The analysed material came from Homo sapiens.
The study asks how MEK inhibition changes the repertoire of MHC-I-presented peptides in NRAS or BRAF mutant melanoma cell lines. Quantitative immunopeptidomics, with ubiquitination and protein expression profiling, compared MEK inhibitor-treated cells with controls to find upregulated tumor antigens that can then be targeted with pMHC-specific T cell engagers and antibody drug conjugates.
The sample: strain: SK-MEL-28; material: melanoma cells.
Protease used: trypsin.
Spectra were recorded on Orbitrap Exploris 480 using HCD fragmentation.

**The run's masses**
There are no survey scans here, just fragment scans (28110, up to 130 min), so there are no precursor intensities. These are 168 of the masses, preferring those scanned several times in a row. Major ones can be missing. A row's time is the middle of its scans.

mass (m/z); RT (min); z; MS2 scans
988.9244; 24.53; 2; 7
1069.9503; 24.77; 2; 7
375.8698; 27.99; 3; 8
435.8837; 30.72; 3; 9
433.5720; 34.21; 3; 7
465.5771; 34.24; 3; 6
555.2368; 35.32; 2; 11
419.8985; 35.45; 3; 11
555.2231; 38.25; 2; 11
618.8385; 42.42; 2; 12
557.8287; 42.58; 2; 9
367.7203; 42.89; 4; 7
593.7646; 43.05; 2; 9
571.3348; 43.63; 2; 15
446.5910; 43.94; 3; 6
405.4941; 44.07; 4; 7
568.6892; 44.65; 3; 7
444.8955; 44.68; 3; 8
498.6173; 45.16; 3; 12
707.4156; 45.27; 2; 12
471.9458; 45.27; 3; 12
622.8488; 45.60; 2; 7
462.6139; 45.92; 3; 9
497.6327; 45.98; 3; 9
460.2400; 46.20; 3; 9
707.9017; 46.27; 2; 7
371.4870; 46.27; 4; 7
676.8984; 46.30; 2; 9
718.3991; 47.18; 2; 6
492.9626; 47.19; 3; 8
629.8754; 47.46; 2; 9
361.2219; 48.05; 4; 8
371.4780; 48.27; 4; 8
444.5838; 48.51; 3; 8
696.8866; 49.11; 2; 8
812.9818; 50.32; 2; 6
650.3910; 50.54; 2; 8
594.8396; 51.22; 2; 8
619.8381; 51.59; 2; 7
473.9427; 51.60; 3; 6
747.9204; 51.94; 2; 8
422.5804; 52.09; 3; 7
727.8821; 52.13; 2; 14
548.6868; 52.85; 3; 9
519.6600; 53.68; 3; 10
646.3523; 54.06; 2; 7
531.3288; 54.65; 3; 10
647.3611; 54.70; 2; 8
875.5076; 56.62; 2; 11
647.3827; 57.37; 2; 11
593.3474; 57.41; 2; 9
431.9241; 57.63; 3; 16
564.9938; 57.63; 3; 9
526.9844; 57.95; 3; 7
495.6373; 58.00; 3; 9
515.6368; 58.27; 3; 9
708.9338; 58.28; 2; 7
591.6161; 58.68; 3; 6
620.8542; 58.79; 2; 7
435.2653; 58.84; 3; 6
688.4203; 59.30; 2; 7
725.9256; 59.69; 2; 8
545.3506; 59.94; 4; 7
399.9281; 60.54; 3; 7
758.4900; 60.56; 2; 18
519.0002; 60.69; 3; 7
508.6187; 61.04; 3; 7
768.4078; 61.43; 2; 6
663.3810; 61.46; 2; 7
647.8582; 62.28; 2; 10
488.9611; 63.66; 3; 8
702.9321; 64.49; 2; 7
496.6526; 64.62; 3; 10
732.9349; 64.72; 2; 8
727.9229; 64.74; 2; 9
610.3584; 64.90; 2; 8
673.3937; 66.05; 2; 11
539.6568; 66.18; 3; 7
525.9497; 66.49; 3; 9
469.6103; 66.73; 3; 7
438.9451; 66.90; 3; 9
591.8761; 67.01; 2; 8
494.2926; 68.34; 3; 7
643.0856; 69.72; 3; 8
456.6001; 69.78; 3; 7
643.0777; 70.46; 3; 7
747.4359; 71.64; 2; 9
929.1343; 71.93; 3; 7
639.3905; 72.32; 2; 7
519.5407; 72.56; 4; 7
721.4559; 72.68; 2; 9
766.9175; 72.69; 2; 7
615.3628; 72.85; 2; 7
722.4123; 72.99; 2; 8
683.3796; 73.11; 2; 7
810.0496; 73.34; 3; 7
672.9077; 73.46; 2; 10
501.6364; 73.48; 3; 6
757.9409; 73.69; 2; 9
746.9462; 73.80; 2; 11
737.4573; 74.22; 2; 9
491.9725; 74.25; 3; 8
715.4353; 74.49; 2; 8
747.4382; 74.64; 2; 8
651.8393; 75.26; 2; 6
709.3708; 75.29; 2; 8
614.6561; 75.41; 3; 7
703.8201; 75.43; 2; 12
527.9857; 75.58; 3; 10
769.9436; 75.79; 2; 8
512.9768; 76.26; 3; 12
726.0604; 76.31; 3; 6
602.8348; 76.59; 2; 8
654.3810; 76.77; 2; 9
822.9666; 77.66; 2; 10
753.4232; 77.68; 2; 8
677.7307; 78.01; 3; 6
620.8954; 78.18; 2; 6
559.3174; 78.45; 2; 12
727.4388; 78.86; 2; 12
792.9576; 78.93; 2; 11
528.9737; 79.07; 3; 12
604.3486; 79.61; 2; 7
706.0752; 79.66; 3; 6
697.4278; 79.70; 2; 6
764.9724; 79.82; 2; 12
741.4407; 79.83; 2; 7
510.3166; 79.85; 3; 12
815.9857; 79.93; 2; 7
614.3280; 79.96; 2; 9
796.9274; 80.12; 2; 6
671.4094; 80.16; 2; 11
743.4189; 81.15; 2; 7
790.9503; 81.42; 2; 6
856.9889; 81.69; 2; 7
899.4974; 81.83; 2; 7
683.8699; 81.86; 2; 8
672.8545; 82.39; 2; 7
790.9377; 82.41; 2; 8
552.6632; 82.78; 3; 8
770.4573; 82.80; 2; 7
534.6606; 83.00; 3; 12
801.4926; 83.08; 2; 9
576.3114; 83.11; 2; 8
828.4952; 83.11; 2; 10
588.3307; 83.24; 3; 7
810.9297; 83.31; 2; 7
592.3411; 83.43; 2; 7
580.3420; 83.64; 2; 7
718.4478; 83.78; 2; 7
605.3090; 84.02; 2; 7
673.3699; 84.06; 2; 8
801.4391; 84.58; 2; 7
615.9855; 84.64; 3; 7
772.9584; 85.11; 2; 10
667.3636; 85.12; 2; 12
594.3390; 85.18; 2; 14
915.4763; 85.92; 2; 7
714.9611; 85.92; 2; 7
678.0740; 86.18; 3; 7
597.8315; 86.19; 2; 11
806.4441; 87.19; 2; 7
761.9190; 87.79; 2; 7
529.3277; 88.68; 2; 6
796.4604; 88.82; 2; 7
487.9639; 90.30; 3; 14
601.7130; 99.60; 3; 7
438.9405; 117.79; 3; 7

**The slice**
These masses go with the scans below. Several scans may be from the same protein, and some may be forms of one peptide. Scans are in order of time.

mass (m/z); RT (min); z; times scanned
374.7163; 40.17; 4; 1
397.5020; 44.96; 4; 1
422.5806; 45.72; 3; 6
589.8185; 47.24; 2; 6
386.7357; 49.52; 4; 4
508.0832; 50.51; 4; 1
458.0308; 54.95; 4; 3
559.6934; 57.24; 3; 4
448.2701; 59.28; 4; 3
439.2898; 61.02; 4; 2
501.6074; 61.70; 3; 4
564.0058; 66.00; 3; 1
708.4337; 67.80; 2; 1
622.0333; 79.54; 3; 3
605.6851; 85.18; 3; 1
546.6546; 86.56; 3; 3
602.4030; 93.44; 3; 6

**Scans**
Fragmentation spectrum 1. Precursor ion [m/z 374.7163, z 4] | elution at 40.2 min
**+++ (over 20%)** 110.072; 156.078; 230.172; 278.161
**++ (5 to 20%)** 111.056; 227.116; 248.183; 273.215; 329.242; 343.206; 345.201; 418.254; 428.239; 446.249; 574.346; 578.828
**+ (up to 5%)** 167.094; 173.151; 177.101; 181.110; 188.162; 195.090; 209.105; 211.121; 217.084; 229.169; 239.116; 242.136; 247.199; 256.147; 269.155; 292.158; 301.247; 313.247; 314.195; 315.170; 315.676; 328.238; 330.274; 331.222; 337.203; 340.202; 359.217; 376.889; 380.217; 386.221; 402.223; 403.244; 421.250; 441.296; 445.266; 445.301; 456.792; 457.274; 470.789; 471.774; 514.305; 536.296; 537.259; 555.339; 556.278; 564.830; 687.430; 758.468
What each peak is:
156.08: y1 +H
227.12: y2 +A
340.20: y3 +I
556.28: y5 +SE
457.27: y6^2 +K(+229.16)
345.20: b1 +(+229.16)-D
446.25: b2 +T
292.16: b3^2 +H
470.79: b4^2 +K(+229.16)
314.20: b4^3
514.31: b5^2 +S
343.21: b5^3
578.83: b6^2 +E
386.22: b6^3
209.11: y2-H2O
428.24: b2-H2O
418.25: a2
211.12: int. TH-CO
217.08: int. SE
239.12: int. TH
445.30: int. K(+229.16)S
574.35: int. K(+229.16)SE
687.43: int. K(+229.16)SEI
110.07: imm(H)
230.17: intact tag
Putative IDs:
1. (+229.16)-DTHK(+229.16)SEIAH (0.99)
Protein: Albumin (ALB, P02769, Bos taurus), a common contaminant

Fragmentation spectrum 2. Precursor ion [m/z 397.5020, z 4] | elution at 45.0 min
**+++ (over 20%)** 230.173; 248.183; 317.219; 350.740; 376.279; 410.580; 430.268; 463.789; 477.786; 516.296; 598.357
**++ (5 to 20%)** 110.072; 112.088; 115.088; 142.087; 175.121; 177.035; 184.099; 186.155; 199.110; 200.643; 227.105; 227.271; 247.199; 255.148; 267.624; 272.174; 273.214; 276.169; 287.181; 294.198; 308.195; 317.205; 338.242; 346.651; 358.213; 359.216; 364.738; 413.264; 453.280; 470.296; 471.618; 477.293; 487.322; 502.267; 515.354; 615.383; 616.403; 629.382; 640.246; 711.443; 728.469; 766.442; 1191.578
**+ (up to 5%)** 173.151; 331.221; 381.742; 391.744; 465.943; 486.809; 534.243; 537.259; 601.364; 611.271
What each peak is:
376.28: y1 +K(+229.16)
317.22: y3^2 +TR
381.74: y4^2 +E
430.27: y5^2 +P
287.18: y5^3
486.81: y6^2 +I
601.36: y8^2 +TQ
487.32: b2 +(+229.16)-RT
615.38: b3 +Q
308.20: b3^2
728.47: b4 +I
364.74: b4^2
413.26: b5^2 +P
477.79: b6^2 +E
515.35: y2-NH3
616.40: y3-NH3
470.30: b2-NH3
598.36: b3-NH3
711.44: b4-NH3
112.09: imm(R-NH3)
230.17: intact tag
Putative IDs:
1. (+229.16)-RTQIPETRK(+229.16) (0.95)
Protein: Isoform 2 of Zinc finger protein 747 (ZNF747, Q9BV97-2)

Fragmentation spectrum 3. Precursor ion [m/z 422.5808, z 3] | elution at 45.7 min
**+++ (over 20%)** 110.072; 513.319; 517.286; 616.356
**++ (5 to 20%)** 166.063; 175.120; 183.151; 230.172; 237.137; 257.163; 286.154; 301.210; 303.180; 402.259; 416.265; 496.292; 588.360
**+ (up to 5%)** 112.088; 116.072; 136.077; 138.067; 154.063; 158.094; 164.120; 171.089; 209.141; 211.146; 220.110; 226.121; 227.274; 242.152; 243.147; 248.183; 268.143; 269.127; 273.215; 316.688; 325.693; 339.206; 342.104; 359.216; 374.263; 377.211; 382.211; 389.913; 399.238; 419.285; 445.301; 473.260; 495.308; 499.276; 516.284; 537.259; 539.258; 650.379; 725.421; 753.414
What each peak is:
175.12: y1 +R
303.18: y2 +Q
416.27: y3 +L
513.32: y4 +P
257.16: y4^2
650.38: y5 +H
325.69: y5^2
301.21: b1 +(+229.16)-A
402.26: b2 +T
517.29: b3 +D
616.36: b4 +V
753.41: b5 +H
377.21: b5^2
158.09: y1-NH3
286.15: y2-NH3
399.24: y3-NH3
495.31: y4-H2O
496.29: y4-NH3
499.28: b3-H2O
273.22: a1
374.26: a2
588.36: a4
725.42: a5
183.15: int. PL-CO
209.14: int. VH-CO
211.15: int. PL
237.14: int. VH
242.15: int. LQ
339.21: int. PLQ
110.07: imm(H)
112.09: imm(R-NH3)
230.17: intact tag
Putative IDs:
1. (+229.16)-ATDVHPLQR (0.99)
Protein: Helicase SRCAP (SRCAP, Q6ZRS2)

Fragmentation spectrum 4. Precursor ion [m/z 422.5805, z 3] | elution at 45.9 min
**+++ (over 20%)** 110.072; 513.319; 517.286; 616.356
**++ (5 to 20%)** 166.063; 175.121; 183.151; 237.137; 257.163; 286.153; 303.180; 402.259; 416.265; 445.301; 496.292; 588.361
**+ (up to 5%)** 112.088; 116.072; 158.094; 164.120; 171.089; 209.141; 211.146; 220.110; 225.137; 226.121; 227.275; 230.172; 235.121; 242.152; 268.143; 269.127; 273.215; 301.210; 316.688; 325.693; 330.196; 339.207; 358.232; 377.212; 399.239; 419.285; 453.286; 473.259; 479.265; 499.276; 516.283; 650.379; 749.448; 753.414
The same precursor as scan 3 and at about the same time. Shared peaks include scan 3's b5^2, y1, y2, y3, y4, y4^2, y5 and y5^2.
What each peak is:
175.12: y1 +R
303.18: y2 +Q
416.27: y3 +L
513.32: y4 +P
257.16: y4^2
650.38: y5 +H
325.69: y5^2
749.45: y6 +V
301.21: b1 +(+229.16)-A
402.26: b2 +T
517.29: b3 +D
616.36: b4 +V
753.41: b5 +H
377.21: b5^2
158.09: y1-NH3
286.15: y2-NH3
399.24: y3-NH3
496.29: y4-NH3
499.28: b3-H2O
273.22: a1
588.36: a4
183.15: int. PL-CO
209.14: int. VH-CO
211.15: int. PL
235.12: int. HP
237.14: int. VH
242.15: int. LQ
339.21: int. PLQ
110.07: imm(H)
112.09: imm(R-NH3)
230.17: intact tag
Putative IDs:
1. (+229.16)-ATDVHPLQR (0.99)
Protein: Helicase SRCAP (SRCAP, Q6ZRS2)

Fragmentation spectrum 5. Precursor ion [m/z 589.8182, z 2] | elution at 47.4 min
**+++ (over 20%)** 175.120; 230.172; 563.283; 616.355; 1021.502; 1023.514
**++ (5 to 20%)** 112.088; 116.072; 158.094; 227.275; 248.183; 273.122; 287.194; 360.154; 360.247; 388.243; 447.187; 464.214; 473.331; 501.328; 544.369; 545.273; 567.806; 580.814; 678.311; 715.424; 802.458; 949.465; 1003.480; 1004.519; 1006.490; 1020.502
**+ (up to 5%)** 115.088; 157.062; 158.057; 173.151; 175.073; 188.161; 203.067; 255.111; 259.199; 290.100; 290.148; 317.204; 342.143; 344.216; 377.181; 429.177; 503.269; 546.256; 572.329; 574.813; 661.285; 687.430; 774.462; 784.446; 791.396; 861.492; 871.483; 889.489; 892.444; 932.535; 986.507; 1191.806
What each peak is:
175.12: y1 +R
290.15: y2 +D
377.18: y3 +S
464.21: y4 +S
563.28: y5 +V
678.31: y6 +D
791.40: y7 +I
892.44: y8 +T
287.19: b1 +(+229.16)-G
388.24: b2 +T
501.33: b3 +I
616.36: b4 +D
715.42: b5 +V
802.46: b6 +S
889.49: b7 +S
1004.52: b8 +D
158.09: y1-NH3
273.12: y2-NH3
360.15: y3-NH3
447.19: y4-NH3
545.27: y5-H2O
546.26: y5-NH3
661.29: y6-NH3
784.45: b6-H2O
871.48: b7-H2O
986.51: b8-H2O
259.20: a1
360.25: a2
473.33: a3
687.43: a5
774.46: a6
861.49: a7
580.81: precursor-H2O^2
157.06: int. SS-H2O
175.07: int. SS
203.07: int. SD
290.10: int. SSD
112.09: imm(R-NH3)
230.17: intact tag
Putative IDs:
1. (+229.16)-GTIDVSSDR (0.99)
Protein: Leucine-rich repeat-containing protein 41 (LRRC41, Q15345)

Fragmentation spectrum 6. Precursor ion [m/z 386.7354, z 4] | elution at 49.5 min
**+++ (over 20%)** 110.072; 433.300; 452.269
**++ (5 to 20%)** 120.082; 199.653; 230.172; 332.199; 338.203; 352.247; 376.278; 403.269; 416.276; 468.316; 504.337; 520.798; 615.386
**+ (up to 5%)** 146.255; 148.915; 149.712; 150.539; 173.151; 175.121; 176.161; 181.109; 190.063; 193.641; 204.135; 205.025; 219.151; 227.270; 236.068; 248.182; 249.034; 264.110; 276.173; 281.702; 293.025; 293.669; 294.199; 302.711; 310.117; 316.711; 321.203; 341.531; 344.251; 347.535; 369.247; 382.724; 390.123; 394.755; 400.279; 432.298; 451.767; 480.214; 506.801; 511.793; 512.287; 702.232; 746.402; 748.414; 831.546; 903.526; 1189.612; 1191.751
What each peak is:
376.28: y1 +K(+229.16)
433.30: y2 +G
504.34: y3 +A
321.20: y4^2 +H
193.64: b1^2 +(+229.16)-R
316.71: b3^2 +VF
394.76: b5^2 +VG
903.53: b6 +D
452.27: b6^2
520.80: b7^2 +H
347.54: b7^3
416.28: y2-NH3
468.32: b2-NH3
615.39: b3-NH3
511.79: b7-H2O^2
512.29: b7-NH3^2
310.12: int. GDH
110.07: imm(H)
120.08: imm(F)
230.17: intact tag
Putative IDs:
1. (+229.16)-RVFVGDHAGK(+229.16) (0.99)
Protein: BLOC-2 complex member HPS5 (HPS5, Q9UPZ3)

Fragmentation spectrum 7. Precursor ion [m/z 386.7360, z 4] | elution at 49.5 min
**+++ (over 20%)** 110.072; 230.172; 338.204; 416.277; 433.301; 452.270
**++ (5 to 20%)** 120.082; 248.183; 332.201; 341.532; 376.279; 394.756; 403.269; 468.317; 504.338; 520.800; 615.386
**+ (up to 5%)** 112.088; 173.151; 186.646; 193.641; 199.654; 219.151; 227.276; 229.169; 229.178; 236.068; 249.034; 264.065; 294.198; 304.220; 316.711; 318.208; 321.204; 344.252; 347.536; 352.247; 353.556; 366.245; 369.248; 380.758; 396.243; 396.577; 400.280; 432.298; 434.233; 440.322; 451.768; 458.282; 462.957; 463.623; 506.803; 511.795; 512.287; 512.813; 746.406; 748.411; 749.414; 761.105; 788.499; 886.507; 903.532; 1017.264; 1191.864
Same precursor as scan 6 and at about the same time. Shared peaks include scan 6's b6, b6^2, b7^2, b7^3, y1, y2, y3 and y4^2.
What each peak is:
376.28: y1 +K(+229.16)
433.30: y2 +G
504.34: y3 +A
321.20: y4^2 +H
193.64: b1^2 +(+229.16)-R
316.71: b3^2 +VF
366.25: b4^2 +V
788.50: b5 +G
394.76: b5^2
903.53: b6 +D
452.27: b6^2
520.80: b7^2 +H
347.54: b7^3
416.28: y2-NH3
468.32: b2-NH3
615.39: b3-NH3
886.51: b6-NH3
511.80: b7-H2O^2
512.29: b7-NH3^2
110.07: imm(H)
112.09: imm(R-NH3)
120.08: imm(F)
230.17: intact tag
Putative IDs:
1. (+229.16)-RVFVGDHAGK(+229.16) (0.99)
Protein: BLOC-2 complex member HPS5 (HPS5, Q9UPZ3)

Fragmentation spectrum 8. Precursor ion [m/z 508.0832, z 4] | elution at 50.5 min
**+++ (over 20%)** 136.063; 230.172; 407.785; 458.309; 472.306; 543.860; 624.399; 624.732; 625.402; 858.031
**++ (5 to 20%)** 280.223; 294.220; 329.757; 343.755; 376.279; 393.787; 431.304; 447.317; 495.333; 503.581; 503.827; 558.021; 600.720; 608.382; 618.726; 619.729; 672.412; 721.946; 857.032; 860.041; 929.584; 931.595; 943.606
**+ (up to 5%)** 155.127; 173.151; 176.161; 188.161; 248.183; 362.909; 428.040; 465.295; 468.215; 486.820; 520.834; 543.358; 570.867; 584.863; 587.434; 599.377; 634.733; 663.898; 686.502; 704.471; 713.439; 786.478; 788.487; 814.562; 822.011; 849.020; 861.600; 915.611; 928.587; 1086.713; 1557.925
What each peak is:
376.28: y1 +K(+229.16)
447.32: y2 +A
861.60: y4 +GK(+229.16)
431.30: y4^2
495.33: y5^2 +Q
1086.71: y6 +P
543.86: y6^2
362.91: y6^3
608.38: y7^2 +E
672.41: y8^2 +Q
721.95: y9^2 +V
587.43: b1 +(+229.16)-K(+229.16)
294.22: b1^2
686.50: b2 +V
343.76: b2^2
814.56: b3 +Q
407.79: b3^2
943.61: b4 +E
472.31: b4^2
520.83: b5^2 +P
584.86: b6^2 +Q
486.82: y5-NH3^2
599.38: y7-H2O^2
663.90: y8-NH3^2
713.44: y9-NH3^2
915.61: a4
503.58: precursor-H2O^4
503.83: precursor-NH3^4
230.17: intact tag
Putative IDs:
1. (+229.16)-K(+229.16)VQEPQGK(+229.16)AK(+229.16) (0.99)
Protein: Vitamin K epoxide reductase complex subunit 1 (VKORC1, Q9BQB6)

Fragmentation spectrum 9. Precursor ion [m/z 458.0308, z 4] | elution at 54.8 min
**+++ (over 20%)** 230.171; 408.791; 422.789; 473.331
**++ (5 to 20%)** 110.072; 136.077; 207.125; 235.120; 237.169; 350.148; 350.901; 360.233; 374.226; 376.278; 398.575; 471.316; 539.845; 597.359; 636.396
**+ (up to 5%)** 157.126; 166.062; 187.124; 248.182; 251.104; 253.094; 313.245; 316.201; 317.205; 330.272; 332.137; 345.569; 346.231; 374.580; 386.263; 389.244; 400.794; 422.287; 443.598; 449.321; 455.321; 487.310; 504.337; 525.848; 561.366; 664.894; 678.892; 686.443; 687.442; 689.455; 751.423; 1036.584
What each peak is:
376.28: y1 +K(+229.16)
473.33: y2 +P
237.17: y2^2
636.40: y3 +Y
751.42: y4 +D
374.23: b2 +(+229.16)-GS
487.31: b3 +L
422.79: b4^2 +K(+229.16)
471.32: b5^2 +P
539.85: b6^2 +H
360.23: b6^3
597.36: b7^2 +D
398.58: b7^3
678.89: b8^2 +Y
455.32: y2-H2O
346.23: a2
207.13: int. PH-CO
235.12: int. PH
253.09: int. HD
350.15: int. PHD
110.07: imm(H)
136.08: imm(Y)
230.17: intact tag
Putative IDs:
1. (+229.16)-GSLK(+229.16)PHDYPK(+229.16) (0.99)
Protein: Phytanoyl-CoA dioxygenase, peroxisomal (PHYH, O14832)

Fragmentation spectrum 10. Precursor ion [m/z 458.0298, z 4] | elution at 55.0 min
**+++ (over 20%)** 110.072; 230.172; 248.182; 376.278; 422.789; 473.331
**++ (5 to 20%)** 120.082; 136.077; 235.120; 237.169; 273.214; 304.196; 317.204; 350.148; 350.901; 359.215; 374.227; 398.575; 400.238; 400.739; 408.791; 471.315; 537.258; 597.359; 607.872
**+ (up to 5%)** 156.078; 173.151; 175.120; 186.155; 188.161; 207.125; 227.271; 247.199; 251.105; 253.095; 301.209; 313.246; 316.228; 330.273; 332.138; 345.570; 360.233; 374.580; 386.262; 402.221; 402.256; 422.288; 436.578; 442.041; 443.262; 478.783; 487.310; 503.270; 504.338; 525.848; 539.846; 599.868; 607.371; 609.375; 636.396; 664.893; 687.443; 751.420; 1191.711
The same precursor as scan 9 and at about the same time. Recurring here: scan 9's b6^3, b7^2, b7^3, y1, y2, y2^2, y3 and y4.
What each peak is:
376.28: y1 +K(+229.16)
473.33: y2 +P
237.17: y2^2
636.40: y3 +Y
751.42: y4 +D
374.23: b2 +(+229.16)-GS
487.31: b3 +L
422.79: b4^2 +K(+229.16)
471.32: b5^2 +P
539.85: b6^2 +H
360.23: b6^3
597.36: b7^2 +D
398.58: b7^3
207.13: int. PH-CO
235.12: int. PH
253.10: int. HD
350.15: int. PHD
110.07: imm(H)
136.08: imm(Y)
230.17: intact tag
Putative IDs:
1. (+229.16)-GSLK(+229.16)PHDYPK(+229.16) (0.98)
Protein: Phytanoyl-CoA dioxygenase, peroxisomal (PHYH, O14832)

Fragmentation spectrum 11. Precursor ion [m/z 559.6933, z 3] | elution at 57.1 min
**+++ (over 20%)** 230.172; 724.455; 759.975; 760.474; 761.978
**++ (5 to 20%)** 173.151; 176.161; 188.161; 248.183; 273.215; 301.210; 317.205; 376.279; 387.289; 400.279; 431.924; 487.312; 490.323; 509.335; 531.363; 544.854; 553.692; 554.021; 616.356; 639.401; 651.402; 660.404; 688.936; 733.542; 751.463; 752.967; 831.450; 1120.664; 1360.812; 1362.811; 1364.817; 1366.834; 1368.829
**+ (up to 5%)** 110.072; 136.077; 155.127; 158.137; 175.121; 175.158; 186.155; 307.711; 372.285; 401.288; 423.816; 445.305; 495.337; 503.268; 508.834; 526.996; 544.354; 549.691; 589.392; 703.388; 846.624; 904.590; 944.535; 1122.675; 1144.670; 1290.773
What each peak is:
376.28: y1 +K(+229.16)
733.54: y2 +K(+229.16)
846.62: y3 +L
423.82: y3^2
531.36: y5^2 +SQ
639.40: y7^2 +SE
688.94: y8^2 +V
301.21: b1 +(+229.16)-A
400.28: b2 +V
487.31: b3 +S
616.36: b4 +E
703.39: b5 +S
831.45: b6 +Q
944.54: b7 +L
651.40: b8^2 +K(+229.16)
273.22: a1
372.29: a2
553.69: precursor-H2O^3
554.02: precursor-NH3^3
230.17: intact tag
Putative IDs:
1. (+229.16)-AVSESQLK(+229.16)K(+229.16) (0.99)
Protein: Tumor susceptibility gene 101 protein (TSG101, Q99816)

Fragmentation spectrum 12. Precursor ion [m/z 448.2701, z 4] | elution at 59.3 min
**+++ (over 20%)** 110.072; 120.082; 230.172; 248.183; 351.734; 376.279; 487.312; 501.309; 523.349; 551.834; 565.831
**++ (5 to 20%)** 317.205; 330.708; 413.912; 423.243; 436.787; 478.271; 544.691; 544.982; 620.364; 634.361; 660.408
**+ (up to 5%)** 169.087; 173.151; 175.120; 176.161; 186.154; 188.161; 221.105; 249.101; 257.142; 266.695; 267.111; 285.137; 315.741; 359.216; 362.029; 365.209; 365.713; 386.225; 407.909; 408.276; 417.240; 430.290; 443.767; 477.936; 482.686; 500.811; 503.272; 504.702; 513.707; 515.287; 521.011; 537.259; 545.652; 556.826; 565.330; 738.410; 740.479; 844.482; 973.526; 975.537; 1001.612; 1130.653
What each peak is:
376.28: y1 +K(+229.16)
523.35: y2 +F
660.41: y3 +H
330.71: y3^2
351.73: b2^2 +(+229.16)-K(+229.16)D
408.28: b3^2 +L
436.79: b4^2 +G
1001.61: b5 +E
501.31: b5^2
1130.65: b6 +E
565.83: b6^2
634.36: b7^2 +H
423.24: b7^3
386.23: y4-H2O^2
556.83: b6-H2O^2
443.77: precursor-H2O^4
249.10: int. EH-H2O
257.14: int. HF-CO
267.11: int. EH
285.14: int. HF
110.07: imm(H)
120.08: imm(F)
230.17: intact tag
Putative IDs:
1. (+229.16)-K(+229.16)DLGEEHFK(+229.16) (0.99)
Protein: Albumin (ALB, P02769, Bos taurus), a common contaminant

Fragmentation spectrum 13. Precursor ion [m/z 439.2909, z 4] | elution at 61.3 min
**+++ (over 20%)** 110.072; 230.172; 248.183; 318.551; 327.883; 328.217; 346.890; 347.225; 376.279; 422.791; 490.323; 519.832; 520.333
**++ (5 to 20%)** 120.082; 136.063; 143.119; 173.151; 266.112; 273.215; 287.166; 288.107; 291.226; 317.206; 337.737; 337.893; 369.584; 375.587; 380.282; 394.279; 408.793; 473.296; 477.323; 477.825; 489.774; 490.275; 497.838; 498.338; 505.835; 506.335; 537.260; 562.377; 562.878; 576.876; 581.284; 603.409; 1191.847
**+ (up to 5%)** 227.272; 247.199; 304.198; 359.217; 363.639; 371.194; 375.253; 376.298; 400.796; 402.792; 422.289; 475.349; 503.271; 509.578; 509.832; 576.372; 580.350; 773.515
What each peak is:
376.28: y1 +K(+229.16)
490.32: y2 +N
603.41: y3 +I
773.52: y5 +GL
304.20: y6^3 +H
337.74: b2^2 +(+229.16)-K(+229.16)S
394.28: b3^2 +L
422.79: b4^2 +G
327.88: b5^3 +H
519.83: b6^2 +G
346.89: b6^3
576.37: b7^2 +L
473.30: y2-NH3
110.07: imm(H)
230.17: intact tag
328.22: b5^3 M+1
347.23: b6^3 M+1
Putative IDs:
1. (+229.16)-K(+229.16)SLGHGLINK(+229.16) (0.99)
Protein: WD repeat-containing protein 36 (WDR36, Q8NI36)

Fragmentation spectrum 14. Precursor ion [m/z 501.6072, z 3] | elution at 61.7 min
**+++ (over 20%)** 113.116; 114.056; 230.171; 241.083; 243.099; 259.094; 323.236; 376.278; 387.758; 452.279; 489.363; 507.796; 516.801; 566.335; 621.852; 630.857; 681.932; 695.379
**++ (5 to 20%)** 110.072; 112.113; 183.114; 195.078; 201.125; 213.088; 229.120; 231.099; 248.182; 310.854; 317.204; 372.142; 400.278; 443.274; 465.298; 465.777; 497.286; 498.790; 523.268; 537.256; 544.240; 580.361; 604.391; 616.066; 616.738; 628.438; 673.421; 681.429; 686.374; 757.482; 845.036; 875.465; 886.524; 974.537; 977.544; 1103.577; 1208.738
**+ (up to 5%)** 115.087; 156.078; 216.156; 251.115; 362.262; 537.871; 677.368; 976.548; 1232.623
What each peak is: no ion series assigned
Putative IDs: not identified

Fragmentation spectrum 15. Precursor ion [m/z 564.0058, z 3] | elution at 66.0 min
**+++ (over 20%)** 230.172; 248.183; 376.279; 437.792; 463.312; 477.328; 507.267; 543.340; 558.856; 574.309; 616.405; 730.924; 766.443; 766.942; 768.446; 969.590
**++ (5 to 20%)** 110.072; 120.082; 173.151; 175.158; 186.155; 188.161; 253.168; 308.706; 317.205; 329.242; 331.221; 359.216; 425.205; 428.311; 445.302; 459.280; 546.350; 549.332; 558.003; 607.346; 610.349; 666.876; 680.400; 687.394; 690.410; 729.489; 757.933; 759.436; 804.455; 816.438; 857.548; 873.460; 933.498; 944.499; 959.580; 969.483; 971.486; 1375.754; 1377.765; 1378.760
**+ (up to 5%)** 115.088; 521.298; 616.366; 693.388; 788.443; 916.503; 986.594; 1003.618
What each peak is:
376.28: y1 +K(+229.16)
477.33: y2 +T
437.79: y6^2
1003.62: y7 +E
558.86: y8^2 +L
616.37: y9^2 +D
680.40: y10^2 +Q
331.22: b1 +(+229.16)-T
459.28: b2 +Q
574.31: b3 +D
687.39: b4 +L
816.44: b5 +E
873.46: b6 +G
944.50: b7 +A
607.35: b9^2 +LR
616.41: y3-NH3
308.71: y3-NH3^2
729.49: y4-NH3
857.55: y6-NH3
986.59: y7-NH3
788.44: a5
916.50: a7
558.00: precursor-H2O^3
230.17: intact tag
Putative IDs:
1. (+229.16)-TQDLEGALRTK(+229.16) (0.99)
Protein: Leucine zipper putative tumor suppressor 1 (LZTS1, Q9Y250)

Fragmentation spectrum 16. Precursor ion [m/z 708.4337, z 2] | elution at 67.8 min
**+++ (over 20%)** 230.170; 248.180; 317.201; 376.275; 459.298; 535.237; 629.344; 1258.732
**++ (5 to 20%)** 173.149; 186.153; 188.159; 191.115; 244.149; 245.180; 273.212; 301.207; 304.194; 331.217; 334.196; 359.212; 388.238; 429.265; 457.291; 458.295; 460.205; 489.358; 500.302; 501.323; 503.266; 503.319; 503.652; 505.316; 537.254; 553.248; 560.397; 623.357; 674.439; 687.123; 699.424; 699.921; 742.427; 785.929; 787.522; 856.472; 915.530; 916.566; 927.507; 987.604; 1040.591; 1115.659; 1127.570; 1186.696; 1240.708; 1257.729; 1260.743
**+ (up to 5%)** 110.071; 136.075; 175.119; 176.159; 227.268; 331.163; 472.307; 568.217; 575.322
What each peak is:
376.28: y1 +K(+229.16)
489.36: y2 +L
560.40: y3 +A
674.44: y4 +N
787.52: y5 +L
916.57: y6 +E
987.60: y7 +A
1115.66: y8 +Q
301.21: b1 +(+229.16)-A
429.27: b2 +Q
500.30: b3 +A
629.34: b4 +E
742.43: b5 +L
856.47: b6 +N
927.51: b7 +A
1040.59: b8 +L
273.21: a1
472.31: a3
699.42: precursor-H2O^2
699.92: precursor-NH3^2
230.17: intact tag
Putative IDs:
1. (+229.16)-AQAELNALK(+229.16) (0.99)
Protein: Tumor susceptibility gene 101 protein (TSG101, Q99816)

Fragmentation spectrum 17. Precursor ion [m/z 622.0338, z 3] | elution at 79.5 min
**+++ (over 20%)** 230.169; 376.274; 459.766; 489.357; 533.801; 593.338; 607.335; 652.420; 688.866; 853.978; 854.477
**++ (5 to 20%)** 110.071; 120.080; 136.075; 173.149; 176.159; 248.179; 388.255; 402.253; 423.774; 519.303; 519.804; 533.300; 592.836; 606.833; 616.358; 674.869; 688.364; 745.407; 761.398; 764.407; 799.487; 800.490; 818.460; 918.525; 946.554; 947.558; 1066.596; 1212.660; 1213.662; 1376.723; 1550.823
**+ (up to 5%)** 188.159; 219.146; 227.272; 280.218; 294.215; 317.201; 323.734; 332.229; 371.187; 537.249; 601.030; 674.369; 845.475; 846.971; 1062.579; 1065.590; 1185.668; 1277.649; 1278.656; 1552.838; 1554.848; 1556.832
What each peak is:
376.27: y1 +K(+229.16)
489.36: y2 +I
652.42: y3 +Y
799.49: y4 +F
946.55: y5 +F
1277.65: y8 +SED
294.22: b1^2 +(+229.16)-K(+229.16)
402.25: b3^2 +SE
918.53: b4 +D
459.77: b4^2
1065.59: b5 +F
533.30: b5^2
1212.66: b6 +F
606.83: b6^2
688.36: b7^2 +Y
616.36: precursor-NH3^3
120.08: imm(F)
136.08: imm(Y)
230.17: intact tag
533.80: b5^2 M+1
947.56: y5 M+1
1066.60: b5 M+1
1278.66: y8 M+1
Putative IDs:
1. (+229.16)-K(+229.16)SEDFFYIK(+229.16) (0.99)
Protein: Leucine zipper putative tumor suppressor 1 (LZTS1, Q9Y250)

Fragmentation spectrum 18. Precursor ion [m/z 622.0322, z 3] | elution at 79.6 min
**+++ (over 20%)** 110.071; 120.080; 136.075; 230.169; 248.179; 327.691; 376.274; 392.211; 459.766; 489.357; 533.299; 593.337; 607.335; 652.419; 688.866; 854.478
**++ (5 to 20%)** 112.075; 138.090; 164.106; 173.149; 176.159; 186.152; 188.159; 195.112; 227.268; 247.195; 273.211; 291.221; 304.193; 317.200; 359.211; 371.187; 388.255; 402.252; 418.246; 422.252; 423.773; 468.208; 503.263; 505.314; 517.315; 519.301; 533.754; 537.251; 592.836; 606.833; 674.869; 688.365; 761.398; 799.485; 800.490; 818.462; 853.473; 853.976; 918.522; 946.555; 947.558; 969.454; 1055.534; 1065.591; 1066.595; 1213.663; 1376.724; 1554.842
Same precursor as scan 17 and at about the same time. Recurring here: that scan's b5^2, b6^2, b7^2, y1, y2, y3, y4 and y5.
What each peak is:
376.27: y1 +K(+229.16)
489.36: y2 +I
652.42: y3 +Y
799.49: y4 +F
946.56: y5 +F
402.25: b3^2 +(+229.16)-K(+229.16)SE
918.52: b4 +D
459.77: b4^2
1065.59: b5 +F
533.30: b5^2
606.83: b6^2 +F
688.37: b7^2 +Y
120.08: imm(F)
136.08: imm(Y)
230.17: intact tag
1066.60: b5 M+1
Putative IDs:
1. (+229.16)-K(+229.16)SEDFFYIK(+229.16) (0.99)
Protein: Leucine zipper putative tumor suppressor 1 (LZTS1, Q9Y250)

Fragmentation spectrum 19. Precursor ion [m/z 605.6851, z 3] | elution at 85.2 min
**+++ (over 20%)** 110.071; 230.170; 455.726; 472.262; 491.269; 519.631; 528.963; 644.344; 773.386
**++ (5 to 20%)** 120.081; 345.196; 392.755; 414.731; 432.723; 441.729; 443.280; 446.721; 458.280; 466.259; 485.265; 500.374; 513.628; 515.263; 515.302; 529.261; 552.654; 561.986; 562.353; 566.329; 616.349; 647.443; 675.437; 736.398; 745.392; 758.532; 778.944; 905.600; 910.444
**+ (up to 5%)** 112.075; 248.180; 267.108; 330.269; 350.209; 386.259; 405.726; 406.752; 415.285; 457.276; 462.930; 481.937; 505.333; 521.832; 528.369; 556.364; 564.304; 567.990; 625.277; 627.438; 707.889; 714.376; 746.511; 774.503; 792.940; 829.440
What each peak is:
758.53: y5
905.60: y6 +F
521.83: y7^2 +H
345.20: b1 +(+229.16)-D
458.28: b2 +L
515.30: b3 +G
644.34: b4 +E
773.39: b5 +E
910.44: b6 +H
455.73: b6^2
529.26: b7^2 +F
707.89: b8^2 +K(+229.16)
736.40: b9^2 +G
792.94: b10^2 +L
446.72: b6-H2O^2
616.35: a4
745.39: a5
267.11: int. EH
415.29: int. K(+229.16)G
505.33: int. FK(+229.16)
528.37: int. K(+229.16)GL
562.35: int. FK(+229.16)G
627.44: int. K(+229.16)GLV
675.44: int. FK(+229.16)GL
110.07: imm(H)
120.08: imm(F)
230.17: intact tag
Putative IDs:
1. (+229.16)-DLGEEHFK(+229.16)GLVL (0.99)
Protein: Albumin (ALB, P02769, Bos taurus), a common contaminant

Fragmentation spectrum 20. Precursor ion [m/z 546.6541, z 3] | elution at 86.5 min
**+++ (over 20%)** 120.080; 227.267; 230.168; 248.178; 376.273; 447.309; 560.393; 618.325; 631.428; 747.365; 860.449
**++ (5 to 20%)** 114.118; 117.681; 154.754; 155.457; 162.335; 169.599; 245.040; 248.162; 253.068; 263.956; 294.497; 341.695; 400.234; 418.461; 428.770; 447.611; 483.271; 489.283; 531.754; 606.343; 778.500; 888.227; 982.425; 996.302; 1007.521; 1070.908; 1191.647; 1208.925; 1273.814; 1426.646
What each peak is:
376.27: y1 +K(+229.16)
447.31: y2 +A
560.39: y3 +I
631.43: y4 +A
778.50: y5 +F
489.28: b3 +(+229.16)-STA
618.33: b4 +E
747.37: b5 +E
860.45: b6 +I
1007.52: b7 +F
1191.65: b9 +AI
400.23: b2-H2O
120.08: imm(F)
230.17: intact tag
Putative IDs:
1. (+229.16)-STAEEIFAIAK(+229.16) (0.99)
Protein: DNA polymerase kappa (POLK, Q9UBT6)

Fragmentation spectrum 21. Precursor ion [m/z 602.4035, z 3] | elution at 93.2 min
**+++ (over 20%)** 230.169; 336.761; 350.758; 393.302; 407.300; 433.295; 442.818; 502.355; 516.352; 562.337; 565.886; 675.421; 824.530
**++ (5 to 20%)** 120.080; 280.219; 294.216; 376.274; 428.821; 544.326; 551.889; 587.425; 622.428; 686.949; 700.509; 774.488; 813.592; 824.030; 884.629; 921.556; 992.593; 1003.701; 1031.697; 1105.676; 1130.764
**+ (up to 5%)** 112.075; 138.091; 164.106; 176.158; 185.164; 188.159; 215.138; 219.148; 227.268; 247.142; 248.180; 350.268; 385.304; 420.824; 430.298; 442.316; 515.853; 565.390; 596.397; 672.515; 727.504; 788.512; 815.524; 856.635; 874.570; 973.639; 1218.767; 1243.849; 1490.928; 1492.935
What each peak is:
376.27: y1 +K(+229.16)
433.30: y2 +G
562.34: y3 +E
675.42: y4 +L
774.49: y5 +V
921.56: y6 +F
992.59: y7 +A
1105.68: y8 +I
1218.77: y9 +I
587.43: b1 +(+229.16)-K(+229.16)
294.22: b1^2
700.51: b2 +I
350.76: b2^2
813.59: b3 +I
407.30: b3^2
884.63: b4 +A
442.82: b4^2
1031.70: b5 +F
516.35: b5^2
1130.76: b6 +V
565.89: b6^2
1243.85: b7 +L
622.43: b7^2
686.95: b8^2 +E
544.33: y3-H2O
672.52: a2
856.64: a4
1003.70: a5
596.40: precursor-H2O^3
219.15: int. FV-CO
247.14: int. FV
120.08: imm(F)
230.17: intact tag
Putative IDs:
1. (+229.16)-K(+229.16)IIAFVLEGK(+229.16) (0.99)
Protein: Trans-Golgi network integral membrane protein 2 (TGOLN2, O43493)

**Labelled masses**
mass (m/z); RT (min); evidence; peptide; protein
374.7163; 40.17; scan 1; (+229.16)-DTHK(+229.16)SEIAH; ALB of Bos taurus, a contaminant
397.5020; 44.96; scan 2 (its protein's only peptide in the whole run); (+229.16)-RTQIPETRK(+229.16); ZNF747 (rests on one peptide)
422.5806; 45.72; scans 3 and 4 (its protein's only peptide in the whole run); (+229.16)-ATDVHPLQR; SRCAP (rests on one peptide)
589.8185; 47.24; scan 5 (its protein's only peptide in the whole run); (+229.16)-GTIDVSSDR; LRRC41 (rests on one peptide)
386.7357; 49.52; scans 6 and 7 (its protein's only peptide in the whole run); (+229.16)-RVFVGDHAGK(+229.16); HPS5 (rests on one peptide)
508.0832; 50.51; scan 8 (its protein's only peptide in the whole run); (+229.16)-K(+229.16)VQEPQGK(+229.16)AK(+229.16); VKORC1 (rests on one peptide)
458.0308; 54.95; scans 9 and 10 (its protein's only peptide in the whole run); (+229.16)-GSLK(+229.16)PHDYPK(+229.16); PHYH (rests on one peptide)
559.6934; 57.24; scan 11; (+229.16)-AVSESQLK(+229.16)K(+229.16); TSG101
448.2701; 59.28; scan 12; (+229.16)-K(+229.16)DLGEEHFK(+229.16); ALB of Bos taurus, a contaminant
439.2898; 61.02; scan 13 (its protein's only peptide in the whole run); (+229.16)-K(+229.16)SLGHGLINK(+229.16); WDR36 (rests on one peptide)
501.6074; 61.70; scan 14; unknown; -
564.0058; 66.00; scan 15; (+229.16)-TQDLEGALRTK(+229.16); LZTS1
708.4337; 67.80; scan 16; (+229.16)-AQAELNALK(+229.16); TSG101
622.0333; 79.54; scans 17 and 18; (+229.16)-K(+229.16)SEDFFYIK(+229.16); LZTS1
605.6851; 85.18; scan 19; (+229.16)-DLGEEHFK(+229.16)GLVL; ALB of Bos taurus, a contaminant
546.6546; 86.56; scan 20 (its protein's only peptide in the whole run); (+229.16)-STAEEIFAIAK(+229.16); POLK (rests on one peptide)
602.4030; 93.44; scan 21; (+229.16)-K(+229.16)IIAFVLEGK(+229.16); TGOLN2

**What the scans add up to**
- Scans 1, 12 and 19: 3 peptides of Albumin (ALB, P02769, Bos taurus), a common contaminant. These scans cover residues 25-33 and 36-48 of its 607 residues.
- Scans 11 and 16: 2 peptides of Tumor susceptibility gene 101 protein (TSG101, Q99816). These scans cover residues 2-10 and 249-257 of its 390 residues.
- Scans 15, 17 and 18: 2 peptides of Leucine zipper putative tumor suppressor 1 (LZTS1, Q9Y250). These scans cover residues 61-69 and 433-443 of its 596 residues.